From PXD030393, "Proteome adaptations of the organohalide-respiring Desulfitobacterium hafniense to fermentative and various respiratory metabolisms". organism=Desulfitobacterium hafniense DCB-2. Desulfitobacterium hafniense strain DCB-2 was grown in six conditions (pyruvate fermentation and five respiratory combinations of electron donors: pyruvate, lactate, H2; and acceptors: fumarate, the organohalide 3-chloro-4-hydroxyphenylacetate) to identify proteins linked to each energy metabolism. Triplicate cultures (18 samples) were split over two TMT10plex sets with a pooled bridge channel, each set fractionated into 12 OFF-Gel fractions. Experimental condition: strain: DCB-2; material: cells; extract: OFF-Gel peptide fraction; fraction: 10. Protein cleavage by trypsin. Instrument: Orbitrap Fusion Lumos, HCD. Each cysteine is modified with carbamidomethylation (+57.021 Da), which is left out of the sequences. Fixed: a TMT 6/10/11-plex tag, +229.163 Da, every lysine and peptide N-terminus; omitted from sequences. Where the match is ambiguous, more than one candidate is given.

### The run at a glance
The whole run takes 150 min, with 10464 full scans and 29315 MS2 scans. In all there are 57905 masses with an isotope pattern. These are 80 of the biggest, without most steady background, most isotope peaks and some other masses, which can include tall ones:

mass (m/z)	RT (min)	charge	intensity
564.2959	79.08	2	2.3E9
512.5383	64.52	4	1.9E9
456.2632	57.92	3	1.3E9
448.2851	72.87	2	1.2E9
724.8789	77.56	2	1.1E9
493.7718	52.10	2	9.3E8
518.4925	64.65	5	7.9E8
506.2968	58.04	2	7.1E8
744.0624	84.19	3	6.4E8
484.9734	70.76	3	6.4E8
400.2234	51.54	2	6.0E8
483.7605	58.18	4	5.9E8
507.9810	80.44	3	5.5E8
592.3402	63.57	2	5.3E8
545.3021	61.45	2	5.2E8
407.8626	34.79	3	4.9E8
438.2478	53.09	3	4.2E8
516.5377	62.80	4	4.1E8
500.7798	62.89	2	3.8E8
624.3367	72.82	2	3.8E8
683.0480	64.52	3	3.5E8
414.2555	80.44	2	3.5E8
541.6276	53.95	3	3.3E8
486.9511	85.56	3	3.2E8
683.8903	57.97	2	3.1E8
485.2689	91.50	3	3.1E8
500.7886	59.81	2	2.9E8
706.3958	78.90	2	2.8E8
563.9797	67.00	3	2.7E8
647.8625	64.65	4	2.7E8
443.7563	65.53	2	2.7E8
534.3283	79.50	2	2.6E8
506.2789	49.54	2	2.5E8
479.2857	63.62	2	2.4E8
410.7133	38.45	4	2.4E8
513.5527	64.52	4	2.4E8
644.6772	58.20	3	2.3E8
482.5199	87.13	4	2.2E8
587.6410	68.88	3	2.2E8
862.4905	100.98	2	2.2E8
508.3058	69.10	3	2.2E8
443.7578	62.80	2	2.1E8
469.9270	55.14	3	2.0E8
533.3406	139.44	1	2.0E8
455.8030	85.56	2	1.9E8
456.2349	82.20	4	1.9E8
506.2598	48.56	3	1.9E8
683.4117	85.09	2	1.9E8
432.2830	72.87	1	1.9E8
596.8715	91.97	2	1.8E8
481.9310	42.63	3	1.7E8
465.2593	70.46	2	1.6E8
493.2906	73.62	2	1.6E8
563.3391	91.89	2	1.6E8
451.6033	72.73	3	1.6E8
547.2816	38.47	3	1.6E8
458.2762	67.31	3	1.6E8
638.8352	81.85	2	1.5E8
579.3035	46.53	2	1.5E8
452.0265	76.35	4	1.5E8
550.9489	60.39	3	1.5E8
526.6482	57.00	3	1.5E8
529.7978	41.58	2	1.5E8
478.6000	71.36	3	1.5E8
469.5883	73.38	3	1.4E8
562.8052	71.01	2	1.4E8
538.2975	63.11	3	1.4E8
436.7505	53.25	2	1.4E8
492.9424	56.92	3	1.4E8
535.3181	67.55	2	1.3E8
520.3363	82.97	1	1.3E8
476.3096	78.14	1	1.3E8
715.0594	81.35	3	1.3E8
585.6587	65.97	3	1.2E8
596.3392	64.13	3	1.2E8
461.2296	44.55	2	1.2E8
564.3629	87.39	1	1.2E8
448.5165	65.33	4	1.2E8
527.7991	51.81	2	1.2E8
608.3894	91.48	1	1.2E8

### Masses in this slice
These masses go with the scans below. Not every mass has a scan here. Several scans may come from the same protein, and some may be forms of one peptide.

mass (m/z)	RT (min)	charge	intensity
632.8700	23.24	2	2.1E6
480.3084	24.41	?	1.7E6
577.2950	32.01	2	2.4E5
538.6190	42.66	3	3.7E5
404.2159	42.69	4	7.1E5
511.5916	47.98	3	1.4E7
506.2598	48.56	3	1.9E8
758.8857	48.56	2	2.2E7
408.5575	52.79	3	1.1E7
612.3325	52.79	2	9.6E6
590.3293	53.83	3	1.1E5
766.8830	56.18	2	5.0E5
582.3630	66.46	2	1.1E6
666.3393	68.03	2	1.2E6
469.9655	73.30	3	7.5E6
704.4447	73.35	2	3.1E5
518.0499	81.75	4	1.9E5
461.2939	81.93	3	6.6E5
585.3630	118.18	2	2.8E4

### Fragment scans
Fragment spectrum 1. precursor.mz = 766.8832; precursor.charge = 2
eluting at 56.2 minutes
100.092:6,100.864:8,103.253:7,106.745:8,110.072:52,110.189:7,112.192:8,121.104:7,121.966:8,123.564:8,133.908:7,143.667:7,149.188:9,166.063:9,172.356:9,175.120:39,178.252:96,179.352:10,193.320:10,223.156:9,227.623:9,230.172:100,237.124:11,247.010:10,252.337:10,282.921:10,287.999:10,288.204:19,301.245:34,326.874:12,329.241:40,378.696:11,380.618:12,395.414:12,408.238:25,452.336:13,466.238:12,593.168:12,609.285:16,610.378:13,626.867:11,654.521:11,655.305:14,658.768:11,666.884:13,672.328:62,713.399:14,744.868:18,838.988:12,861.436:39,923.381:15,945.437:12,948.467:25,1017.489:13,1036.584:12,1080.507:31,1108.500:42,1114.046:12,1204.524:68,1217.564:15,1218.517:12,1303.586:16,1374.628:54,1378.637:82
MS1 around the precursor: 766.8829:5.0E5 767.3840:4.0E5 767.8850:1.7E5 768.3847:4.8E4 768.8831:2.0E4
Top candidate: VTYH(ox)DSCHLR (medium, 70%)
Source protein: 4Fe-4S ferredoxin-type domain-containing protein (Dhaf_3083, B8G045), if the peptide is right
Matched peaks:
immonium H: 110.072
y1: 175.120
whole tag: 230.172
y2: 288.204
a1: 301.245
b1: 329.241
y3-NH3: 408.238
y5-NH3: 655.305
y5: 672.328
b5: 861.436
y7-NH3: 923.381
b6: 948.467
a7: 1080.507
b7: 1108.500
y9: 1204.524

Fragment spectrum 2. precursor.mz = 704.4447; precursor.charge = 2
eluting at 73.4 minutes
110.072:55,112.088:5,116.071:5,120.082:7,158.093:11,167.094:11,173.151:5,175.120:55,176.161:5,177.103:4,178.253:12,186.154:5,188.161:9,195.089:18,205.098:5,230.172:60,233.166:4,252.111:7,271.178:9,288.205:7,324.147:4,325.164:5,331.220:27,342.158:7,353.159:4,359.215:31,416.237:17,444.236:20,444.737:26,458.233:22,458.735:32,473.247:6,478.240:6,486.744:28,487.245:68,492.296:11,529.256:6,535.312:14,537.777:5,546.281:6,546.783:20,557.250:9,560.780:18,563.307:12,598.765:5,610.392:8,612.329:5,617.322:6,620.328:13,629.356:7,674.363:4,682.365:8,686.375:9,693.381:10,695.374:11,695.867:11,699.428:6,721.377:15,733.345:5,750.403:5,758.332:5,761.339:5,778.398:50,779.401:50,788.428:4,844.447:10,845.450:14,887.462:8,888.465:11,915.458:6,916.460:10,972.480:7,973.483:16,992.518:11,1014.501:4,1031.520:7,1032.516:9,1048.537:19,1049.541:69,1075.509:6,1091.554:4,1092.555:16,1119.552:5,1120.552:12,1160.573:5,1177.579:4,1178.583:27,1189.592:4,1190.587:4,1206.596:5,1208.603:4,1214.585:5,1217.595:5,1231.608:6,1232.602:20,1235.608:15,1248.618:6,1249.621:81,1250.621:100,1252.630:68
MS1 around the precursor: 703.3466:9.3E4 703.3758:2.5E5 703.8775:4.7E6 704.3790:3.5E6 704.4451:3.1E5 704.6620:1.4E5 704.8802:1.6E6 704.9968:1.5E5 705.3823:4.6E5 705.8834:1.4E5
Top candidate: EVLGAVPHK (fairly high, 85%)
Source protein: UPF0597 protein DSY1109 (DSY1109, Q24YJ4)
Matched peaks:
immonium H: 110.072
whole tag: 230.172
a1: 331.220
b1: 359.215
y3: 610.392
b5: 699.428
Further peaks fit a co-eluting peptide: EGFGTGHGFLR [z=2] - y1 175.120, y2 288.205, b2 416.237, y4 492.296, b3 563.307, b4 620.328, y5 629.356, y6 686.375, b5 721.377, b6 778.398, y8 844.447, b7 915.458, b8 972.480, y10 1048.537

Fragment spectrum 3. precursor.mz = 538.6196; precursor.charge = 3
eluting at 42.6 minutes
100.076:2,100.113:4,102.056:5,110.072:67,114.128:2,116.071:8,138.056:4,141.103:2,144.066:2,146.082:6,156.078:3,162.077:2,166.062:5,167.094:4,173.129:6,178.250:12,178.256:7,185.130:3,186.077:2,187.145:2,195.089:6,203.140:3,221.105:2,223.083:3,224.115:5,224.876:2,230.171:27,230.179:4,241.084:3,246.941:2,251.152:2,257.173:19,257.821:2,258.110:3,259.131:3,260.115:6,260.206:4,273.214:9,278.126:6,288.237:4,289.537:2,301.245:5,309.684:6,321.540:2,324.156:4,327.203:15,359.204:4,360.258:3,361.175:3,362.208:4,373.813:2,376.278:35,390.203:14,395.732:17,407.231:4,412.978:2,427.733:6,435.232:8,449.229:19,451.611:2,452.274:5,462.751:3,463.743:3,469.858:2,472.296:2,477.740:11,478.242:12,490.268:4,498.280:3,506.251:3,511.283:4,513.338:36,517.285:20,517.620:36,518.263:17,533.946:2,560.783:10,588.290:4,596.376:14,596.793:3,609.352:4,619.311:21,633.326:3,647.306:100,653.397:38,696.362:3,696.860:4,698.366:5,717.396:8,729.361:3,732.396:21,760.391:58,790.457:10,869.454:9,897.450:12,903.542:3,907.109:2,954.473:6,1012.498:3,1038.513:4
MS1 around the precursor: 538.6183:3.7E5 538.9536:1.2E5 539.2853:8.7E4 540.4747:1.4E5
Top candidate: CQEIHGM(ox)HK (high, 99%)
Source protein: Fumarate reductase/succinate dehydrogenase flavoprotein domain protein (Dhaf_0232, B8G0N1)
Matched peaks:
immonium E: 102.056
immonium H: 110.072
internal-HG-CO: 167.094
internal-HG: 195.089
whole tag: 230.171
internal-IH: 251.152
y2++: 257.173
internal-QE: 258.110
y4-CH4SO++: 327.203
y4++: 359.204
a1: 362.208
y1: 376.278
b1: 390.203
y5-CH4SO++: 395.732
y5++: 427.733
b5++: 449.229
b6++: 477.740
b6++ isotope: 478.242
a2: 490.268
y2: 513.338
precursor-CH4SO+++: 517.285
precursor-CH4SO+++ isotope: 517.620
b2: 518.263
y3-CH4SO: 596.376
a3: 619.311
b3: 647.306
y4-CH4SO: 653.397
y4: 717.396
a4: 732.396
b4: 760.391
y5-CH4SO: 790.457
a5: 869.454
b5: 897.450
y6-CH4SO: 903.542
b6: 954.473

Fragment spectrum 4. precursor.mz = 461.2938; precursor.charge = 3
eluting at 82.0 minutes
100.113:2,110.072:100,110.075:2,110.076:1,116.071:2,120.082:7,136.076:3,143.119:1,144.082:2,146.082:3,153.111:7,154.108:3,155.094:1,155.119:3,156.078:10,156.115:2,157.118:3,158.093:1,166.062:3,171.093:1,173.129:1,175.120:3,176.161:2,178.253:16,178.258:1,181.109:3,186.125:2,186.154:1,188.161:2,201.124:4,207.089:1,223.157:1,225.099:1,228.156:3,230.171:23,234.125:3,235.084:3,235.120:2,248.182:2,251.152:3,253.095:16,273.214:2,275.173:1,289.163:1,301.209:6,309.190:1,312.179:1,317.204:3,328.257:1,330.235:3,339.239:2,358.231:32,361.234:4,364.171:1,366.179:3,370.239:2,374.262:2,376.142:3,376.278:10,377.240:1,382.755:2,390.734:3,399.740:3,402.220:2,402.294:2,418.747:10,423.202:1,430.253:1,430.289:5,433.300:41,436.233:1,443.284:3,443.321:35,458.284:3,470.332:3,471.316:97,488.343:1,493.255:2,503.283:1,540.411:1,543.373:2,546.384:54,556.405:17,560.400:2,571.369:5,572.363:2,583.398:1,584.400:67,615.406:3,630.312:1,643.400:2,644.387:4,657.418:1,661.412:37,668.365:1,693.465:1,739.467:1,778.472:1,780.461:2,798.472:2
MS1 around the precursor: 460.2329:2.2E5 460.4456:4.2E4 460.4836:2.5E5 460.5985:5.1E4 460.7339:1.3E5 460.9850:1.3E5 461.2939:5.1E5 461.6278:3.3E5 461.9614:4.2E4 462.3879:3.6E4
Top candidate: AGLLHDLGK (fairly high, 90%); else AGLLHDIGK (very low, 5%)
Source protein: Ribonuclease Y (rny, Q24W62)
Matched peaks, taking the likeliest candidate:
immonium H: 110.072
internal-LH-CO: 223.157
internal-HD-CO: 225.099
whole tag: 230.171
internal-LH: 251.152
internal-HD: 253.095
a1: 273.214
b1: 301.209
a2: 330.235
b2: 358.231
b5++: 361.234
internal-LHD: 366.179
y1: 376.278
y5-H2O++: 390.734
y5++: 399.740
b6++: 418.747
internal-HDLG: 423.202
y2: 433.300
a3: 443.321
b3: 471.316
y3: 546.384
a4: 556.405
b4: 584.400
y4-H2O: 643.400
y4-NH3: 644.387
y4: 661.412
y5-H2O: 780.461
y5: 798.472

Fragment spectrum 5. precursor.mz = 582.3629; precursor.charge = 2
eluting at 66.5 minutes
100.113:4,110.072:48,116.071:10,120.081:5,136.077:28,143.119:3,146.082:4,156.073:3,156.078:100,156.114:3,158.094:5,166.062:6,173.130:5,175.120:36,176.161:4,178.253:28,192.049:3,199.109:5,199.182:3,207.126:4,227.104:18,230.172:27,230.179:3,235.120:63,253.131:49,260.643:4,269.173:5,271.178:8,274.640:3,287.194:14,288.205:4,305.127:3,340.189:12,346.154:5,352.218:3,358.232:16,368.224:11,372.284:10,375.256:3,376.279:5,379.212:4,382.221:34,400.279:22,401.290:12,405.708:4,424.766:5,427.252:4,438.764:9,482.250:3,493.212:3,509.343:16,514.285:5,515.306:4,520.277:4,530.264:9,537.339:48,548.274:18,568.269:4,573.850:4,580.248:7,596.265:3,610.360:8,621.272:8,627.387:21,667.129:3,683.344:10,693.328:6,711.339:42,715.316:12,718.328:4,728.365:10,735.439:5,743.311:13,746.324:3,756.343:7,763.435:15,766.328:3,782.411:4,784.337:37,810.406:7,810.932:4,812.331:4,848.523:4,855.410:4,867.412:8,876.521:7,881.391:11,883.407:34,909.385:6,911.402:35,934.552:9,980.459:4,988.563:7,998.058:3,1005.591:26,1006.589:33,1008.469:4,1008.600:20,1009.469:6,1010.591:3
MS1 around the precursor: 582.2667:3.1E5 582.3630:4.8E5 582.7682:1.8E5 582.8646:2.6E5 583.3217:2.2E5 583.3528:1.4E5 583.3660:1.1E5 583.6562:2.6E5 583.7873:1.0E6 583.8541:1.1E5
Top candidate: GLHPEIIR (high, 98%)
Source protein: Ribonuclease Y (rny, Q24W62)
Matched peaks:
immonium H: 110.072
y1-NH3: 158.094
y1: 175.120
whole tag: 230.172
y2-NH3: 271.178
b1: 287.194
y2: 288.205
internal-PEI: 340.189
a2: 372.284
b5++: 382.221
b2: 400.279
y3: 401.290
b6++: 438.764
a3: 509.343
b3: 537.339
precursor-NH3++: 573.850
y5-NH3: 610.360
y5: 627.387
a5: 735.439
b5: 763.435
a6: 848.523
b6: 876.521

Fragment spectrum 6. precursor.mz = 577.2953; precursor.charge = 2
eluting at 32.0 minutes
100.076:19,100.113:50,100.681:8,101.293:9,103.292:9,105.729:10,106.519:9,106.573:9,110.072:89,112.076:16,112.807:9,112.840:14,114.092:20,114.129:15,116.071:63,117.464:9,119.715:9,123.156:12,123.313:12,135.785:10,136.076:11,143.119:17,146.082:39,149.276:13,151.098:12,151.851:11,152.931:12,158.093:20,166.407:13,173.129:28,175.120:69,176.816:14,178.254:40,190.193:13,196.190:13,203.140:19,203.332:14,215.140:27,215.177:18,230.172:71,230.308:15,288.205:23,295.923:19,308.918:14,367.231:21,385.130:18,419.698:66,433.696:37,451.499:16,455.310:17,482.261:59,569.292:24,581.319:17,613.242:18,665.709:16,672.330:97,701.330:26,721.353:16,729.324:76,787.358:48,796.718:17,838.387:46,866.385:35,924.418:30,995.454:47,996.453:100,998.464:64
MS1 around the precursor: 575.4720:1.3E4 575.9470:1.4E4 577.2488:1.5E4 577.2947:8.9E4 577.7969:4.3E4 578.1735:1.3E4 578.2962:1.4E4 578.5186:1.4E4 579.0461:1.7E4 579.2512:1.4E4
Top candidate: HDSCHLR (high, 98%)
Source protein: 4Fe-4S ferredoxin-type domain-containing protein (Dhaf_3083, B8G045)
Matched peaks:
immonium H: 110.072
y1-NH3: 158.093
y1: 175.120
whole tag: 230.172
y2: 288.205
b1: 367.231
internal-SCH: 385.130
b5++: 433.696
b2: 482.261
b3: 569.292
y5: 672.330
a4: 701.330
b4: 729.324
y6: 787.358
a5: 838.387
b5: 866.385

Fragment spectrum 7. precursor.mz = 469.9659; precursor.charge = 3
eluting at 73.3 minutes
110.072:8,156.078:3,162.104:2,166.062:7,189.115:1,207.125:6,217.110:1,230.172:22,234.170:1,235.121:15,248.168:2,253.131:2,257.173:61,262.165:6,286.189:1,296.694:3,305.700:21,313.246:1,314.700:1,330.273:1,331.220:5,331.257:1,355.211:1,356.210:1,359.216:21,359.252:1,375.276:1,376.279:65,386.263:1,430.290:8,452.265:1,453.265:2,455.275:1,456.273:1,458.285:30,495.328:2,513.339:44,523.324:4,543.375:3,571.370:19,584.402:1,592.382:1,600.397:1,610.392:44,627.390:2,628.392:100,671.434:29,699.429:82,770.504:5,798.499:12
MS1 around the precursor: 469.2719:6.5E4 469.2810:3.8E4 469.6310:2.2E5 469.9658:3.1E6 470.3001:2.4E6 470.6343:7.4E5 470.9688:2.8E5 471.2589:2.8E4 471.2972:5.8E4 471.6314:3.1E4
The same neutral mass as scan 2, at another charge and at about the same time. The peaks in common include scan 2's b1, b5 and y3.
Top candidate: EVLGAVPHK (high, 99%)
Source protein: UPF0597 protein DSY1109 (DSY1109, Q24YJ4)
Matched peaks:
immonium H: 110.072
internal-PH-CO: 207.125
whole tag: 230.172
internal-PH: 235.121
y2++: 257.173
y3++: 305.700
a1: 331.220
b1: 359.216
y1-NH3: 359.252
y1: 376.279
a2: 430.290
b2: 458.285
y2-H2O: 495.328
y2: 513.339
a3: 543.375
b3: 571.370
y3-H2O: 592.382
a4: 600.397
y3: 610.392
b4: 628.392
a5: 671.434
b5: 699.429
a6: 770.504
b6: 798.499

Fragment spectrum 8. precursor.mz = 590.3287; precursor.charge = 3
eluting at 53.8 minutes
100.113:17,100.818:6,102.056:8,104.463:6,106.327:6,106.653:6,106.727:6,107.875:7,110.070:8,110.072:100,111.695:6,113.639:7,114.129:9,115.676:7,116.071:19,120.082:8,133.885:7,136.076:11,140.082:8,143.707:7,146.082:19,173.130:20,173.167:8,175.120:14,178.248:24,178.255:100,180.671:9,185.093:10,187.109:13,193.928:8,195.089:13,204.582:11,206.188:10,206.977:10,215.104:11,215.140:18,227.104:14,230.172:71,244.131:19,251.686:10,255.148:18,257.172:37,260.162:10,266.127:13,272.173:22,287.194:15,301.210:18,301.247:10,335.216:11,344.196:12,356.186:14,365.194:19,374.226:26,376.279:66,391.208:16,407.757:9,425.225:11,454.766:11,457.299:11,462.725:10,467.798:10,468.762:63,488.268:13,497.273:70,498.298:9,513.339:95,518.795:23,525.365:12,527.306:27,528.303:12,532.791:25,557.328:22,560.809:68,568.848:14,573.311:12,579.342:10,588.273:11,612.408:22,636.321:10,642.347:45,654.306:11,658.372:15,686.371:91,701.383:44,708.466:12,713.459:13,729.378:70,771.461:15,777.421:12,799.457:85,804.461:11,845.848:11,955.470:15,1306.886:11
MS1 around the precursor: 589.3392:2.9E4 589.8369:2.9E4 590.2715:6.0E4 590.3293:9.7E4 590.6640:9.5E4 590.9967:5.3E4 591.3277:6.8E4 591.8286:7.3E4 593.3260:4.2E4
Top candidate: GSPGNSPETTVHK (high, 99%)
Source protein: Stage 0 sporulation protein A homolog (Dhaf_0411, B8G1V5)
Matched peaks:
immonium E: 102.056
immonium H: 110.072
whole tag: 230.172
y2++: 257.172
b1: 287.194
b2: 374.226
y1: 376.279
y5++: 407.757
y2: 513.339
b4: 528.303
y3: 612.408
b5: 642.347
a6: 701.383
y4: 713.459
b6: 729.378
b8: 955.470

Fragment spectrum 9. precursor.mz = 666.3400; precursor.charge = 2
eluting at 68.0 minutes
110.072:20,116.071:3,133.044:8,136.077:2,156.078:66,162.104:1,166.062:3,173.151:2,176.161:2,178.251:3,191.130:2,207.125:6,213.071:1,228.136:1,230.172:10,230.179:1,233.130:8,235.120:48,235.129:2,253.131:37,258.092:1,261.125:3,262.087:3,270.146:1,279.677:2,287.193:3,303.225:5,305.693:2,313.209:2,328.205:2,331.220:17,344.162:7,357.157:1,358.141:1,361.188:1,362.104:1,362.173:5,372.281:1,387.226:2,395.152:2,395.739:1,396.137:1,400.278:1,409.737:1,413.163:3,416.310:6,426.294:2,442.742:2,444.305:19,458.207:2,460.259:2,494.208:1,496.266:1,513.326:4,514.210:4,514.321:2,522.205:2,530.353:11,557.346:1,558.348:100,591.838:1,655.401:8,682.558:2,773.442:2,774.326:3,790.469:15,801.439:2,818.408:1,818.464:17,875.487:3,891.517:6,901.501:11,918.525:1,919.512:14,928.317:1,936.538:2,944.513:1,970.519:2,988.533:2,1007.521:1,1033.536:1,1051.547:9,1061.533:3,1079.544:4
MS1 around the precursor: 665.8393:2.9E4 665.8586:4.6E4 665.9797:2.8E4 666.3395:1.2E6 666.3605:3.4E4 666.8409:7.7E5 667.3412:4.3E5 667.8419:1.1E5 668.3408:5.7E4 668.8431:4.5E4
Top candidate: TLNPYTCPH (high, 99%)
Source protein: DNA mismatch repair protein MutL (mutL, B8FWE6)
Matched peaks:
immonium H: 110.072
immonium C(cam): 133.044
immonium Y: 136.077
y1: 156.078
internal-LN: 228.136
whole tag: 230.172
internal-PY-CO: 233.130
y2-H2O: 235.120
y2: 253.131
internal-CP: 258.092
internal-PY: 261.125
internal-TC: 262.087
a1: 303.225
b1: 331.220
internal-PYT-H2O: 344.162
internal-PYT: 362.173
y3-H2O: 395.152
y3: 413.163
a2: 416.310
b2-H2O: 426.294
b2: 444.305
y4: 514.210
internal-PYTC: 522.205
a3: 530.353
b3: 558.348
b4: 655.401
y6: 774.326
a5: 790.469
b5-NH3: 801.439
b5: 818.464
a6: 891.517
b6-H2O: 901.501
b6: 919.512
a7: 1051.547
b7-H2O: 1061.533
b7: 1079.544

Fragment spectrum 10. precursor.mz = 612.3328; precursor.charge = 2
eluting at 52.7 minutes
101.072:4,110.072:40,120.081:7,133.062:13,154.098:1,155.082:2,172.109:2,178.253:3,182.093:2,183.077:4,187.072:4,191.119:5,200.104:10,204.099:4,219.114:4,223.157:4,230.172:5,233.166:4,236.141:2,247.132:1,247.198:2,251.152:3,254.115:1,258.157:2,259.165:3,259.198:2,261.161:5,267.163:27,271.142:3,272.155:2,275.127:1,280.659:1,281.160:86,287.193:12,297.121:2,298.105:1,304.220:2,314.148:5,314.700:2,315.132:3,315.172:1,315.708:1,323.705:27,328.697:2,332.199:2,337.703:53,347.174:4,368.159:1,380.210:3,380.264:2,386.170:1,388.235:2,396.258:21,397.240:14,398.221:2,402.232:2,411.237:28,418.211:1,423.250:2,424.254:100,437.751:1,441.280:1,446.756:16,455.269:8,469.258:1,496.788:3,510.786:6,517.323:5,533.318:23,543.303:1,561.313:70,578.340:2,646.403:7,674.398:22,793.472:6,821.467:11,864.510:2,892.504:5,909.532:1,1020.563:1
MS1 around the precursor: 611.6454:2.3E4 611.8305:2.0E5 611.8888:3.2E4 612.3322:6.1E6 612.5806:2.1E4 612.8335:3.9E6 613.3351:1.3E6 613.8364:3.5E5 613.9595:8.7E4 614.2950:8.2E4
Top candidate: GHHLFAQAN (high, 99%)
Source protein: Fatty acid biosynthesis transcriptional regulator (Dhaf_3822, B8FRS8)
Matched peaks:
immonium Q: 101.072
immonium H: 110.072
immonium F: 120.081
y1: 133.062
internal-AQ-CO: 172.109
y2-NH3: 187.072
internal-FA-CO: 191.119
internal-AQ: 200.104
y2: 204.099
internal-FA: 219.114
internal-HL-CO: 223.157
whole tag: 230.172
internal-LF-CO: 233.166
internal-HH-CO: 247.132
internal-HL: 251.152
a1: 259.198
internal-LF: 261.161
internal-AQA: 271.142
internal-HH: 275.127
b1: 287.193
y3-H2O: 314.148
y3-NH3: 315.132
b4-H2O++: 328.697
internal-LFA: 332.199
b4++: 337.703
internal-FAQ: 347.174
y4-NH3: 386.170
a2: 396.258
internal-HLF: 398.221
b5-H2O++: 402.232
b5++: 411.237
internal-FAQA: 418.211
b2: 424.254
b6-H2O++: 437.751
b6++: 446.756
internal-HLFA: 469.258
b7++: 510.786
a3: 533.318
b3-H2O: 543.303
b3: 561.313
a4: 646.403
b4: 674.398
a5: 793.472
b5: 821.467
a6: 864.510
b6: 892.504
b7: 1020.563

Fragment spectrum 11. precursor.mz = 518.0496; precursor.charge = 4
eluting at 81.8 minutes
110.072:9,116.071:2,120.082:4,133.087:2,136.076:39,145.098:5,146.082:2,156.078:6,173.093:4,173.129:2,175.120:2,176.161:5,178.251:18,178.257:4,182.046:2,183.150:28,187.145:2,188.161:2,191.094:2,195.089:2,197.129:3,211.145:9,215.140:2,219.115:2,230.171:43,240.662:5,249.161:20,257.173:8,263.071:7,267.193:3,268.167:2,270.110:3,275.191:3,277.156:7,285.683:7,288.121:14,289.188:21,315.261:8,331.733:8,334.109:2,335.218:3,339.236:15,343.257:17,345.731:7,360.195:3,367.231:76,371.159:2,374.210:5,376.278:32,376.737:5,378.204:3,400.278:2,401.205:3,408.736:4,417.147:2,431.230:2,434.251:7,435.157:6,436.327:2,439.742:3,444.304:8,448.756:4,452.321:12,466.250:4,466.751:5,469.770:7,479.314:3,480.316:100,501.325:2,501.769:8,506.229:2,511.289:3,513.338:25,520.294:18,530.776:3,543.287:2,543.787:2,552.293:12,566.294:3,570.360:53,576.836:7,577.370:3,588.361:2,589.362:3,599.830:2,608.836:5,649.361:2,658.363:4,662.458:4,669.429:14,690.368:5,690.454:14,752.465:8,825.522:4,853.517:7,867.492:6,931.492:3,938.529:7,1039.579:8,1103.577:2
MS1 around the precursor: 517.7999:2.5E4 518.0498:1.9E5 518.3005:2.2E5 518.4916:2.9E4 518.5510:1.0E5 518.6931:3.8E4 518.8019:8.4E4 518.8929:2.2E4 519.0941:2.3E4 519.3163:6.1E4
Top candidate: HIPIYITADM(ox)VGHK (medium, 75%)
Matched peaks:
immonium H: 110.072
immonium Y: 136.076
internal-TA-CO: 145.098
internal-TA: 173.093
internal-IP-CO: 183.150
internal-IT-CO: 187.145
internal-GH: 195.089
internal-IT-H2O: 197.129
internal-IP: 211.145
internal-IT: 215.140
whole tag: 230.171
b2++: 240.662
internal-IY-CO: 249.161
y2++: 257.173
internal-DM(ox): 263.071
internal-TAD-H2O: 270.110
internal-IY: 277.156
y3++: 285.683
internal-TAD: 288.121
b3++: 289.188
internal-ADM(ox): 334.109
y4++: 335.218
a1: 339.236
b4++: 345.731
internal-YIT-H2O: 360.195
b1: 367.231
internal-PIY: 374.210
y1: 376.278
y5-CH4SO++: 376.737
internal-YIT: 378.204
internal-ITAD: 401.205
y5++: 408.736
y6-CH4SO++: 434.251
internal-TADM(ox): 435.157
a2: 452.321
y6++: 466.250
y6++ isotope: 466.751
y7-CH4SO++: 469.770
b2: 480.316
y7++: 501.769
y2: 513.338
y8-CH4SO++: 520.294
y8-H2O++: 543.287
y8-H2O++ isotope: 543.787
y8++: 552.293
y3: 570.360
y9-CH4SO++: 576.836
b3: 577.370
y9-H2O++: 599.830
y9++: 608.836
a4: 662.458
y4: 669.429
y10++: 690.368
b4: 690.454
y5-CH4SO: 752.465
a5: 825.522
b5: 853.517
y6-CH4SO: 867.492
y6: 931.492
y7-CH4SO: 938.529
y8-CH4SO: 1039.579
y8: 1103.577

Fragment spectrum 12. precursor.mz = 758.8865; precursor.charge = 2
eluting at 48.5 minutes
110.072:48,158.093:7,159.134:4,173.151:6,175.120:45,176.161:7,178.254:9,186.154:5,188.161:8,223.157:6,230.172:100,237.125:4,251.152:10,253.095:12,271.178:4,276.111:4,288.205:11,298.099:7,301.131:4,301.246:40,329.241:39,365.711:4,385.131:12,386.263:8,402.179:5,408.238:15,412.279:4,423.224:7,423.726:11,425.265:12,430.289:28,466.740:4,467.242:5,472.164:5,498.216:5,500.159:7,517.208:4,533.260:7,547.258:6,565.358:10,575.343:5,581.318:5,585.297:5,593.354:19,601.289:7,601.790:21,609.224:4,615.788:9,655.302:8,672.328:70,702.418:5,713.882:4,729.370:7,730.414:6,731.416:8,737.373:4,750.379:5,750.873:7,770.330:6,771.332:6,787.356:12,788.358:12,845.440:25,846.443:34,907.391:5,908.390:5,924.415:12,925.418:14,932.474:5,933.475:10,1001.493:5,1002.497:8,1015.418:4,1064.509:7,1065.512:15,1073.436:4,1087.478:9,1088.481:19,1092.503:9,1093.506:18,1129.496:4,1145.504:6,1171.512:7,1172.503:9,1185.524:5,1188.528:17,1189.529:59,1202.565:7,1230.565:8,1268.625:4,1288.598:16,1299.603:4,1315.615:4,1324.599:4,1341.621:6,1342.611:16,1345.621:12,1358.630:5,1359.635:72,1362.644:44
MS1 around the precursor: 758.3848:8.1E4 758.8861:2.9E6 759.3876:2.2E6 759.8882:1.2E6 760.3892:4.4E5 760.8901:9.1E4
Relative to scan 6, this peptide measures about 363.18 Da heavier. Recurring here: scan 6's y1, y2, y5 and y6. Shifted by that mass: scan 6's b1 to 730.414 (b4 here), b2 to 845.440 (b5 here), b3 to 932.474 (b6 here), b4 to 1092.503 (b7 here).
Top candidate: VTYHDSCHLR (high, 99%)
Source protein: 4Fe-4S ferredoxin-type domain-containing protein (Dhaf_3083, B8G045)
Matched peaks:
immonium H: 110.072
y1-NH3: 158.093
y1: 175.120
whole tag: 230.172
y2-NH3: 271.178
y2: 288.205
a1: 301.246
b1: 329.241
internal-SCH: 385.131
internal-TYH: 402.179
y3-NH3: 408.238
b2-H2O: 412.279
b5++: 423.224
y3: 425.265
b2: 430.289
b6++: 466.740
internal-SCHL: 498.216
internal-HDSC: 500.159
internal-TYHD: 517.208
a3: 565.358
b3-H2O: 575.343
y4: 585.297
b3: 593.354
y5-NH3: 655.302
y5: 672.328
a4: 702.418
b4: 730.414
y6-NH3: 770.330
y6: 787.356
b5: 845.440
y7-NH3: 907.391
y7-NH3 isotope: 908.390
y7: 924.415
b6: 932.474
a7: 1064.509
y8: 1087.478
b7: 1092.503
y9-NH3: 1171.512
y9: 1188.528

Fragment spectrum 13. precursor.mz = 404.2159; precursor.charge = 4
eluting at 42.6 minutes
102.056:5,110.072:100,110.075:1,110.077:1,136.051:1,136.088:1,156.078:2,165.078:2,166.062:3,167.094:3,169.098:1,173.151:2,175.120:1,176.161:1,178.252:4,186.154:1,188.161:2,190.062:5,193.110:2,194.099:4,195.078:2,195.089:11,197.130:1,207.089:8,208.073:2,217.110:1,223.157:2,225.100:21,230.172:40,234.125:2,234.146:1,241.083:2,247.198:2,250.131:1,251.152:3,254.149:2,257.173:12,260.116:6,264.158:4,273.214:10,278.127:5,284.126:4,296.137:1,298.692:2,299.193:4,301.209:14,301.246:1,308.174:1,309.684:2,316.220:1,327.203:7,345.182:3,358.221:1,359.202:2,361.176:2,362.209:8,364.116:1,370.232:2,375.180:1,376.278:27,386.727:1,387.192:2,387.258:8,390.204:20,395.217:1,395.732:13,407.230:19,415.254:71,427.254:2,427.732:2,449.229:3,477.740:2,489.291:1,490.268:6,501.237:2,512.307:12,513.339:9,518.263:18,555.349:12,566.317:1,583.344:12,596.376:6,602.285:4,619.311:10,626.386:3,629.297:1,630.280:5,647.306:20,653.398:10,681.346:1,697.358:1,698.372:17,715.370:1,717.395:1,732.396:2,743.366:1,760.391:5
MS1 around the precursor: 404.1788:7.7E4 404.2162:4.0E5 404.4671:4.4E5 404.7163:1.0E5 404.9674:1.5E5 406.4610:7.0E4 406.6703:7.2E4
The same neutral mass as scan 3, at another charge and at about the same time. Recurring here: that scan's b5++, b6++, y1, y2, y2++, y4, y4++ and y5++.
Top candidate: CQEIHGM(ox)HK (high, 99%)
Source protein: Fumarate reductase/succinate dehydrogenase flavoprotein domain protein (Dhaf_0232, B8G0N1)
Matched peaks:
immonium E: 102.056
immonium H: 110.072
whole tag: 230.172
y2++: 257.173
internal-IHG: 308.174
y4-CH4SO++: 327.203
y4++: 359.202
a1: 362.209
y1: 376.278
b1: 390.204
y5-CH4SO++: 395.732
y5++: 427.732
b5++: 449.229
b6++: 477.740
a2: 490.268
b2-NH3: 501.237
y2: 513.339
b2: 518.263
y3-CH4SO: 596.376
a3: 619.311
b3-H2O: 629.297
b3-NH3: 630.280
b3: 647.306
y4-CH4SO: 653.398
y4: 717.395
a4: 732.396
b4-NH3: 743.366
b4: 760.391

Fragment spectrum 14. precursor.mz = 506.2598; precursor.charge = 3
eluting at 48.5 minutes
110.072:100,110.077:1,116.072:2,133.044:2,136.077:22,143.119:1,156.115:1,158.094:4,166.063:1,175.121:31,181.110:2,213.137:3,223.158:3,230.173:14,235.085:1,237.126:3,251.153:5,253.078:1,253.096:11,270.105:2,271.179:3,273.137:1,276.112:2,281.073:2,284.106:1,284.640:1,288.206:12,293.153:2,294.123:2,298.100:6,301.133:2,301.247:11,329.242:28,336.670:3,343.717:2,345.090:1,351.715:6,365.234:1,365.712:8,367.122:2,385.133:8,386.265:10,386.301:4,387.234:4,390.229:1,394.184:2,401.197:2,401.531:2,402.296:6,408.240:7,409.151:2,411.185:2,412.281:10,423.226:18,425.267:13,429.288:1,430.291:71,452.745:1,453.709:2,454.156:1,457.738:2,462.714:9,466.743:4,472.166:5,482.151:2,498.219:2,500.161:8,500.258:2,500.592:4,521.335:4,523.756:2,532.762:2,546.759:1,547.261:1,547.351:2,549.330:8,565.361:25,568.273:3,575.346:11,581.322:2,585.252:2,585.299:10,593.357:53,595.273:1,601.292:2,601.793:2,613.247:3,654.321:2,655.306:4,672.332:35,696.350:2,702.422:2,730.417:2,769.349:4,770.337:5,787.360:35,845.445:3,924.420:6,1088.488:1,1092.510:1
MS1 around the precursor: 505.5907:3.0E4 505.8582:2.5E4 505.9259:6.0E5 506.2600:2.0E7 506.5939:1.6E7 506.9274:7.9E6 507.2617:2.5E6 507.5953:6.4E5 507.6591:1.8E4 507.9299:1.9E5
Same neutral mass as scan 12, at another charge and at about the same time. Shared peaks include scan 12's b7, y1, y2, y3, y4, y5, y6 and y7.
Top candidate: VTYHDSCHLR (high, 99%)
Source protein: 4Fe-4S ferredoxin-type domain-containing protein (Dhaf_3083, B8G045)
Matched peaks:
immonium H: 110.072
immonium C(cam): 133.044
immonium Y: 136.077
y1-NH3: 158.094
y1: 175.121
y3++: 213.137
internal-HL-CO: 223.158
whole tag: 230.173
internal-HL: 251.153
internal-HD: 253.096
internal-CH-CO: 270.105
y2-NH3: 271.179
internal-YH-CO: 273.137
y4-NH3++: 284.640
y2: 288.206
y4++: 293.153
internal-CH: 298.100
internal-YH: 301.133
a1: 301.247
b1: 329.242
y5++: 336.670
b4++: 365.712
internal-SCH-H2O: 367.122
internal-SCH: 385.133
y6++: 394.184
a2: 402.296
y3-NH3: 408.240
internal-CHL: 411.185
b2-H2O: 412.281
b5++: 423.226
y3: 425.267
b2: 430.291
y7-H2O++: 453.709
b6-H2O++: 457.738
y7++: 462.714
b6++: 466.743
internal-SCHL: 498.219
internal-HDSC: 500.161
precursor-H2O+++: 500.258
b7++: 546.759
b7++ isotope: 547.261
a3: 565.361
y4-NH3: 568.273
b3-H2O: 575.346
y4: 585.299
b3: 593.357
y5-H2O: 654.321
y5-NH3: 655.306
y5: 672.332
a4: 702.422
b4: 730.417
y6-H2O: 769.349
y6-NH3: 770.337
y6: 787.360
b5: 845.445
y7: 924.420
b7: 1092.510

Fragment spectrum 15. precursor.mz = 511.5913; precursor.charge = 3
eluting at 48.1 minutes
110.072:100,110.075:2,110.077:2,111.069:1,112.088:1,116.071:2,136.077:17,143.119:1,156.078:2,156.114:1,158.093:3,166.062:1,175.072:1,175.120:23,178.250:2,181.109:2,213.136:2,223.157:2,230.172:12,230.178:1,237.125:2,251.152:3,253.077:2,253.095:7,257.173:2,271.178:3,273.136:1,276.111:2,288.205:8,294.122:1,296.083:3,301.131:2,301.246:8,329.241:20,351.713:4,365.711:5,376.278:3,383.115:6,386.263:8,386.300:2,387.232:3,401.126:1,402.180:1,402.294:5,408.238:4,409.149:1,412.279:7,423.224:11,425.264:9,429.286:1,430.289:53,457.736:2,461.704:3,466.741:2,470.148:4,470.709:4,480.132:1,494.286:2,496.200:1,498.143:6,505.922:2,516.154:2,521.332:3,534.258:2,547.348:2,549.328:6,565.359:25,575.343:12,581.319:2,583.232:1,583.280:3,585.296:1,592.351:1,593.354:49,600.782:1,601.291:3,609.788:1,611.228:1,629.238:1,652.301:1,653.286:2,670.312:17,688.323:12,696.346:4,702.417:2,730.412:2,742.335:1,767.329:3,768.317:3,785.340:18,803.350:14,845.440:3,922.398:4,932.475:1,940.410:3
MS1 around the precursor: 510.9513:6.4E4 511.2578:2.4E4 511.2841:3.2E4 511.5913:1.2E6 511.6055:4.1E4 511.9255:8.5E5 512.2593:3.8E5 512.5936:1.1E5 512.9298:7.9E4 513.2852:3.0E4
Compared with scan 12, the neutral mass is about 15.99 Da heavier. The peaks in common include that scan's b3, b4, b5, b5++, b6, b6++, y1 and y2. Moved by the same mass: that scan's y4 to 601.291, y5 to 688.323, y6 to 803.350, y7 to 940.410.
Top candidate: VTYHDSCH(ox)LR (medium, 65%)
Source protein: 4Fe-4S ferredoxin-type domain-containing protein (Dhaf_3083, B8G045), if the peptide is right
Matched peaks:
immonium H: 110.072
immonium R-NH3: 112.088
immonium Y: 136.077
y1-NH3: 158.093
y1: 175.120
whole tag: 230.172
internal-HD: 253.095
y2-NH3: 271.178
internal-YH-CO: 273.136
y2: 288.205
internal-YH: 301.131
a1: 301.246
b1: 329.241
b4++: 365.711
internal-SCH(ox)-H2O: 383.115
internal-SCH(ox): 401.126
y6++: 402.180
a2: 402.294
b2-H2O: 412.279
b5++: 423.224
b2: 430.289
b6-H2O++: 457.736
y7-H2O++: 461.704
b6++: 466.741
y7++: 470.709
internal-DSCH(ox): 516.154
a3: 565.359
b3-H2O: 575.343
y4-H2O: 583.280
b3: 593.354
y4: 601.291
y5-H2O: 670.312
y5: 688.323
a4: 702.417
b4: 730.412
y6-H2O: 785.340
y6: 803.350
b5: 845.440
y7-H2O: 922.398
b6: 932.475
y7: 940.410

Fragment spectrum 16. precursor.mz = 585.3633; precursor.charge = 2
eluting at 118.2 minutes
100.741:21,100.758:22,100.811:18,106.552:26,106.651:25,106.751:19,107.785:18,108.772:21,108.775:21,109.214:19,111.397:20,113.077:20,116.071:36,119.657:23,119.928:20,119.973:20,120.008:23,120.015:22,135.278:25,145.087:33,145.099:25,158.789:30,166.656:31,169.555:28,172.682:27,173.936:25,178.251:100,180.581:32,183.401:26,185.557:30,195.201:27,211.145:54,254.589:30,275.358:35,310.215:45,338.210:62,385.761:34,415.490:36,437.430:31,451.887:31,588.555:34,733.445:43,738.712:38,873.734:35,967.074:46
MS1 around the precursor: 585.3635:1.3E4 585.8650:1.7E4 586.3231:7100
Top candidate: unknown

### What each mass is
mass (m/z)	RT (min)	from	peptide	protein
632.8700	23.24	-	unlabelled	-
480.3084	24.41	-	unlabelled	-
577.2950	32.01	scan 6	HDSCHLR	4Fe-4S ferredoxin-type domain-containing protein (B8G045)
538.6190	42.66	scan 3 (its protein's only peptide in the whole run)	CQEIHGM(ox)HK	Fumarate reductase/succinate dehydrogenase flavoprotein domain protein (B8G0N1) (rests on one peptide)
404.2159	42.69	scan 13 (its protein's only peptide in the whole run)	CQEIHGM(ox)HK	Fumarate reductase/succinate dehydrogenase flavoprotein domain protein (B8G0N1) (rests on one peptide)
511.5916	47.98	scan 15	VTYHDSCH(ox)LR (uncertain)	4Fe-4S ferredoxin-type domain-containing protein (B8G045), if the peptide is right
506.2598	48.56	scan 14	VTYHDSCHLR	4Fe-4S ferredoxin-type domain-containing protein (B8G045)
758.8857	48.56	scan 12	VTYHDSCHLR	4Fe-4S ferredoxin-type domain-containing protein (B8G045)
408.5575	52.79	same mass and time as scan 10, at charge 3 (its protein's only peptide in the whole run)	GHHLFAQAN	Fatty acid biosynthesis transcriptional regulator (B8FRS8) (rests on one peptide)
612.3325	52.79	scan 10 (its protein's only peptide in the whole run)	GHHLFAQAN	Fatty acid biosynthesis transcriptional regulator (B8FRS8) (rests on one peptide)
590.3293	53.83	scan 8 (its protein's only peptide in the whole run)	GSPGNSPETTVHK	Stage 0 sporulation protein A homolog (B8G1V5) (rests on one peptide)
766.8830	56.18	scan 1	VTYH(ox)DSCHLR (uncertain)	4Fe-4S ferredoxin-type domain-containing protein (B8G045), if the peptide is right
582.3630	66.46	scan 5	GLHPEIIR	rny
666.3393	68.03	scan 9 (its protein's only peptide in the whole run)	TLNPYTCPH	mutL (rests on one peptide)
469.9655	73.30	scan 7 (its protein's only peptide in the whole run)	EVLGAVPHK	DSY1109 (rests on one peptide)
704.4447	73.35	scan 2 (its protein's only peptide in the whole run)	EVLGAVPHK	DSY1109 (rests on one peptide)
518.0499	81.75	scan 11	HIPIYITADM(ox)VGHK (uncertain)	-
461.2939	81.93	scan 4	AGLLHDLGK	rny
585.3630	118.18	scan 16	unlabelled	-

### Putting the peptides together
- Scans 4 and 5: 2 peptides of Ribonuclease Y (rny, Q24W62). These scans cover residues 318-325 and 368-376 of its 524 residues.
- Scans 6, 12 and 14: 2 peptides of 4Fe-4S ferredoxin-type domain-containing protein (Dhaf_3083, B8G045). These scans cover residues 605-614 of its 717 residues. Scans 1 and 15 may belong here too.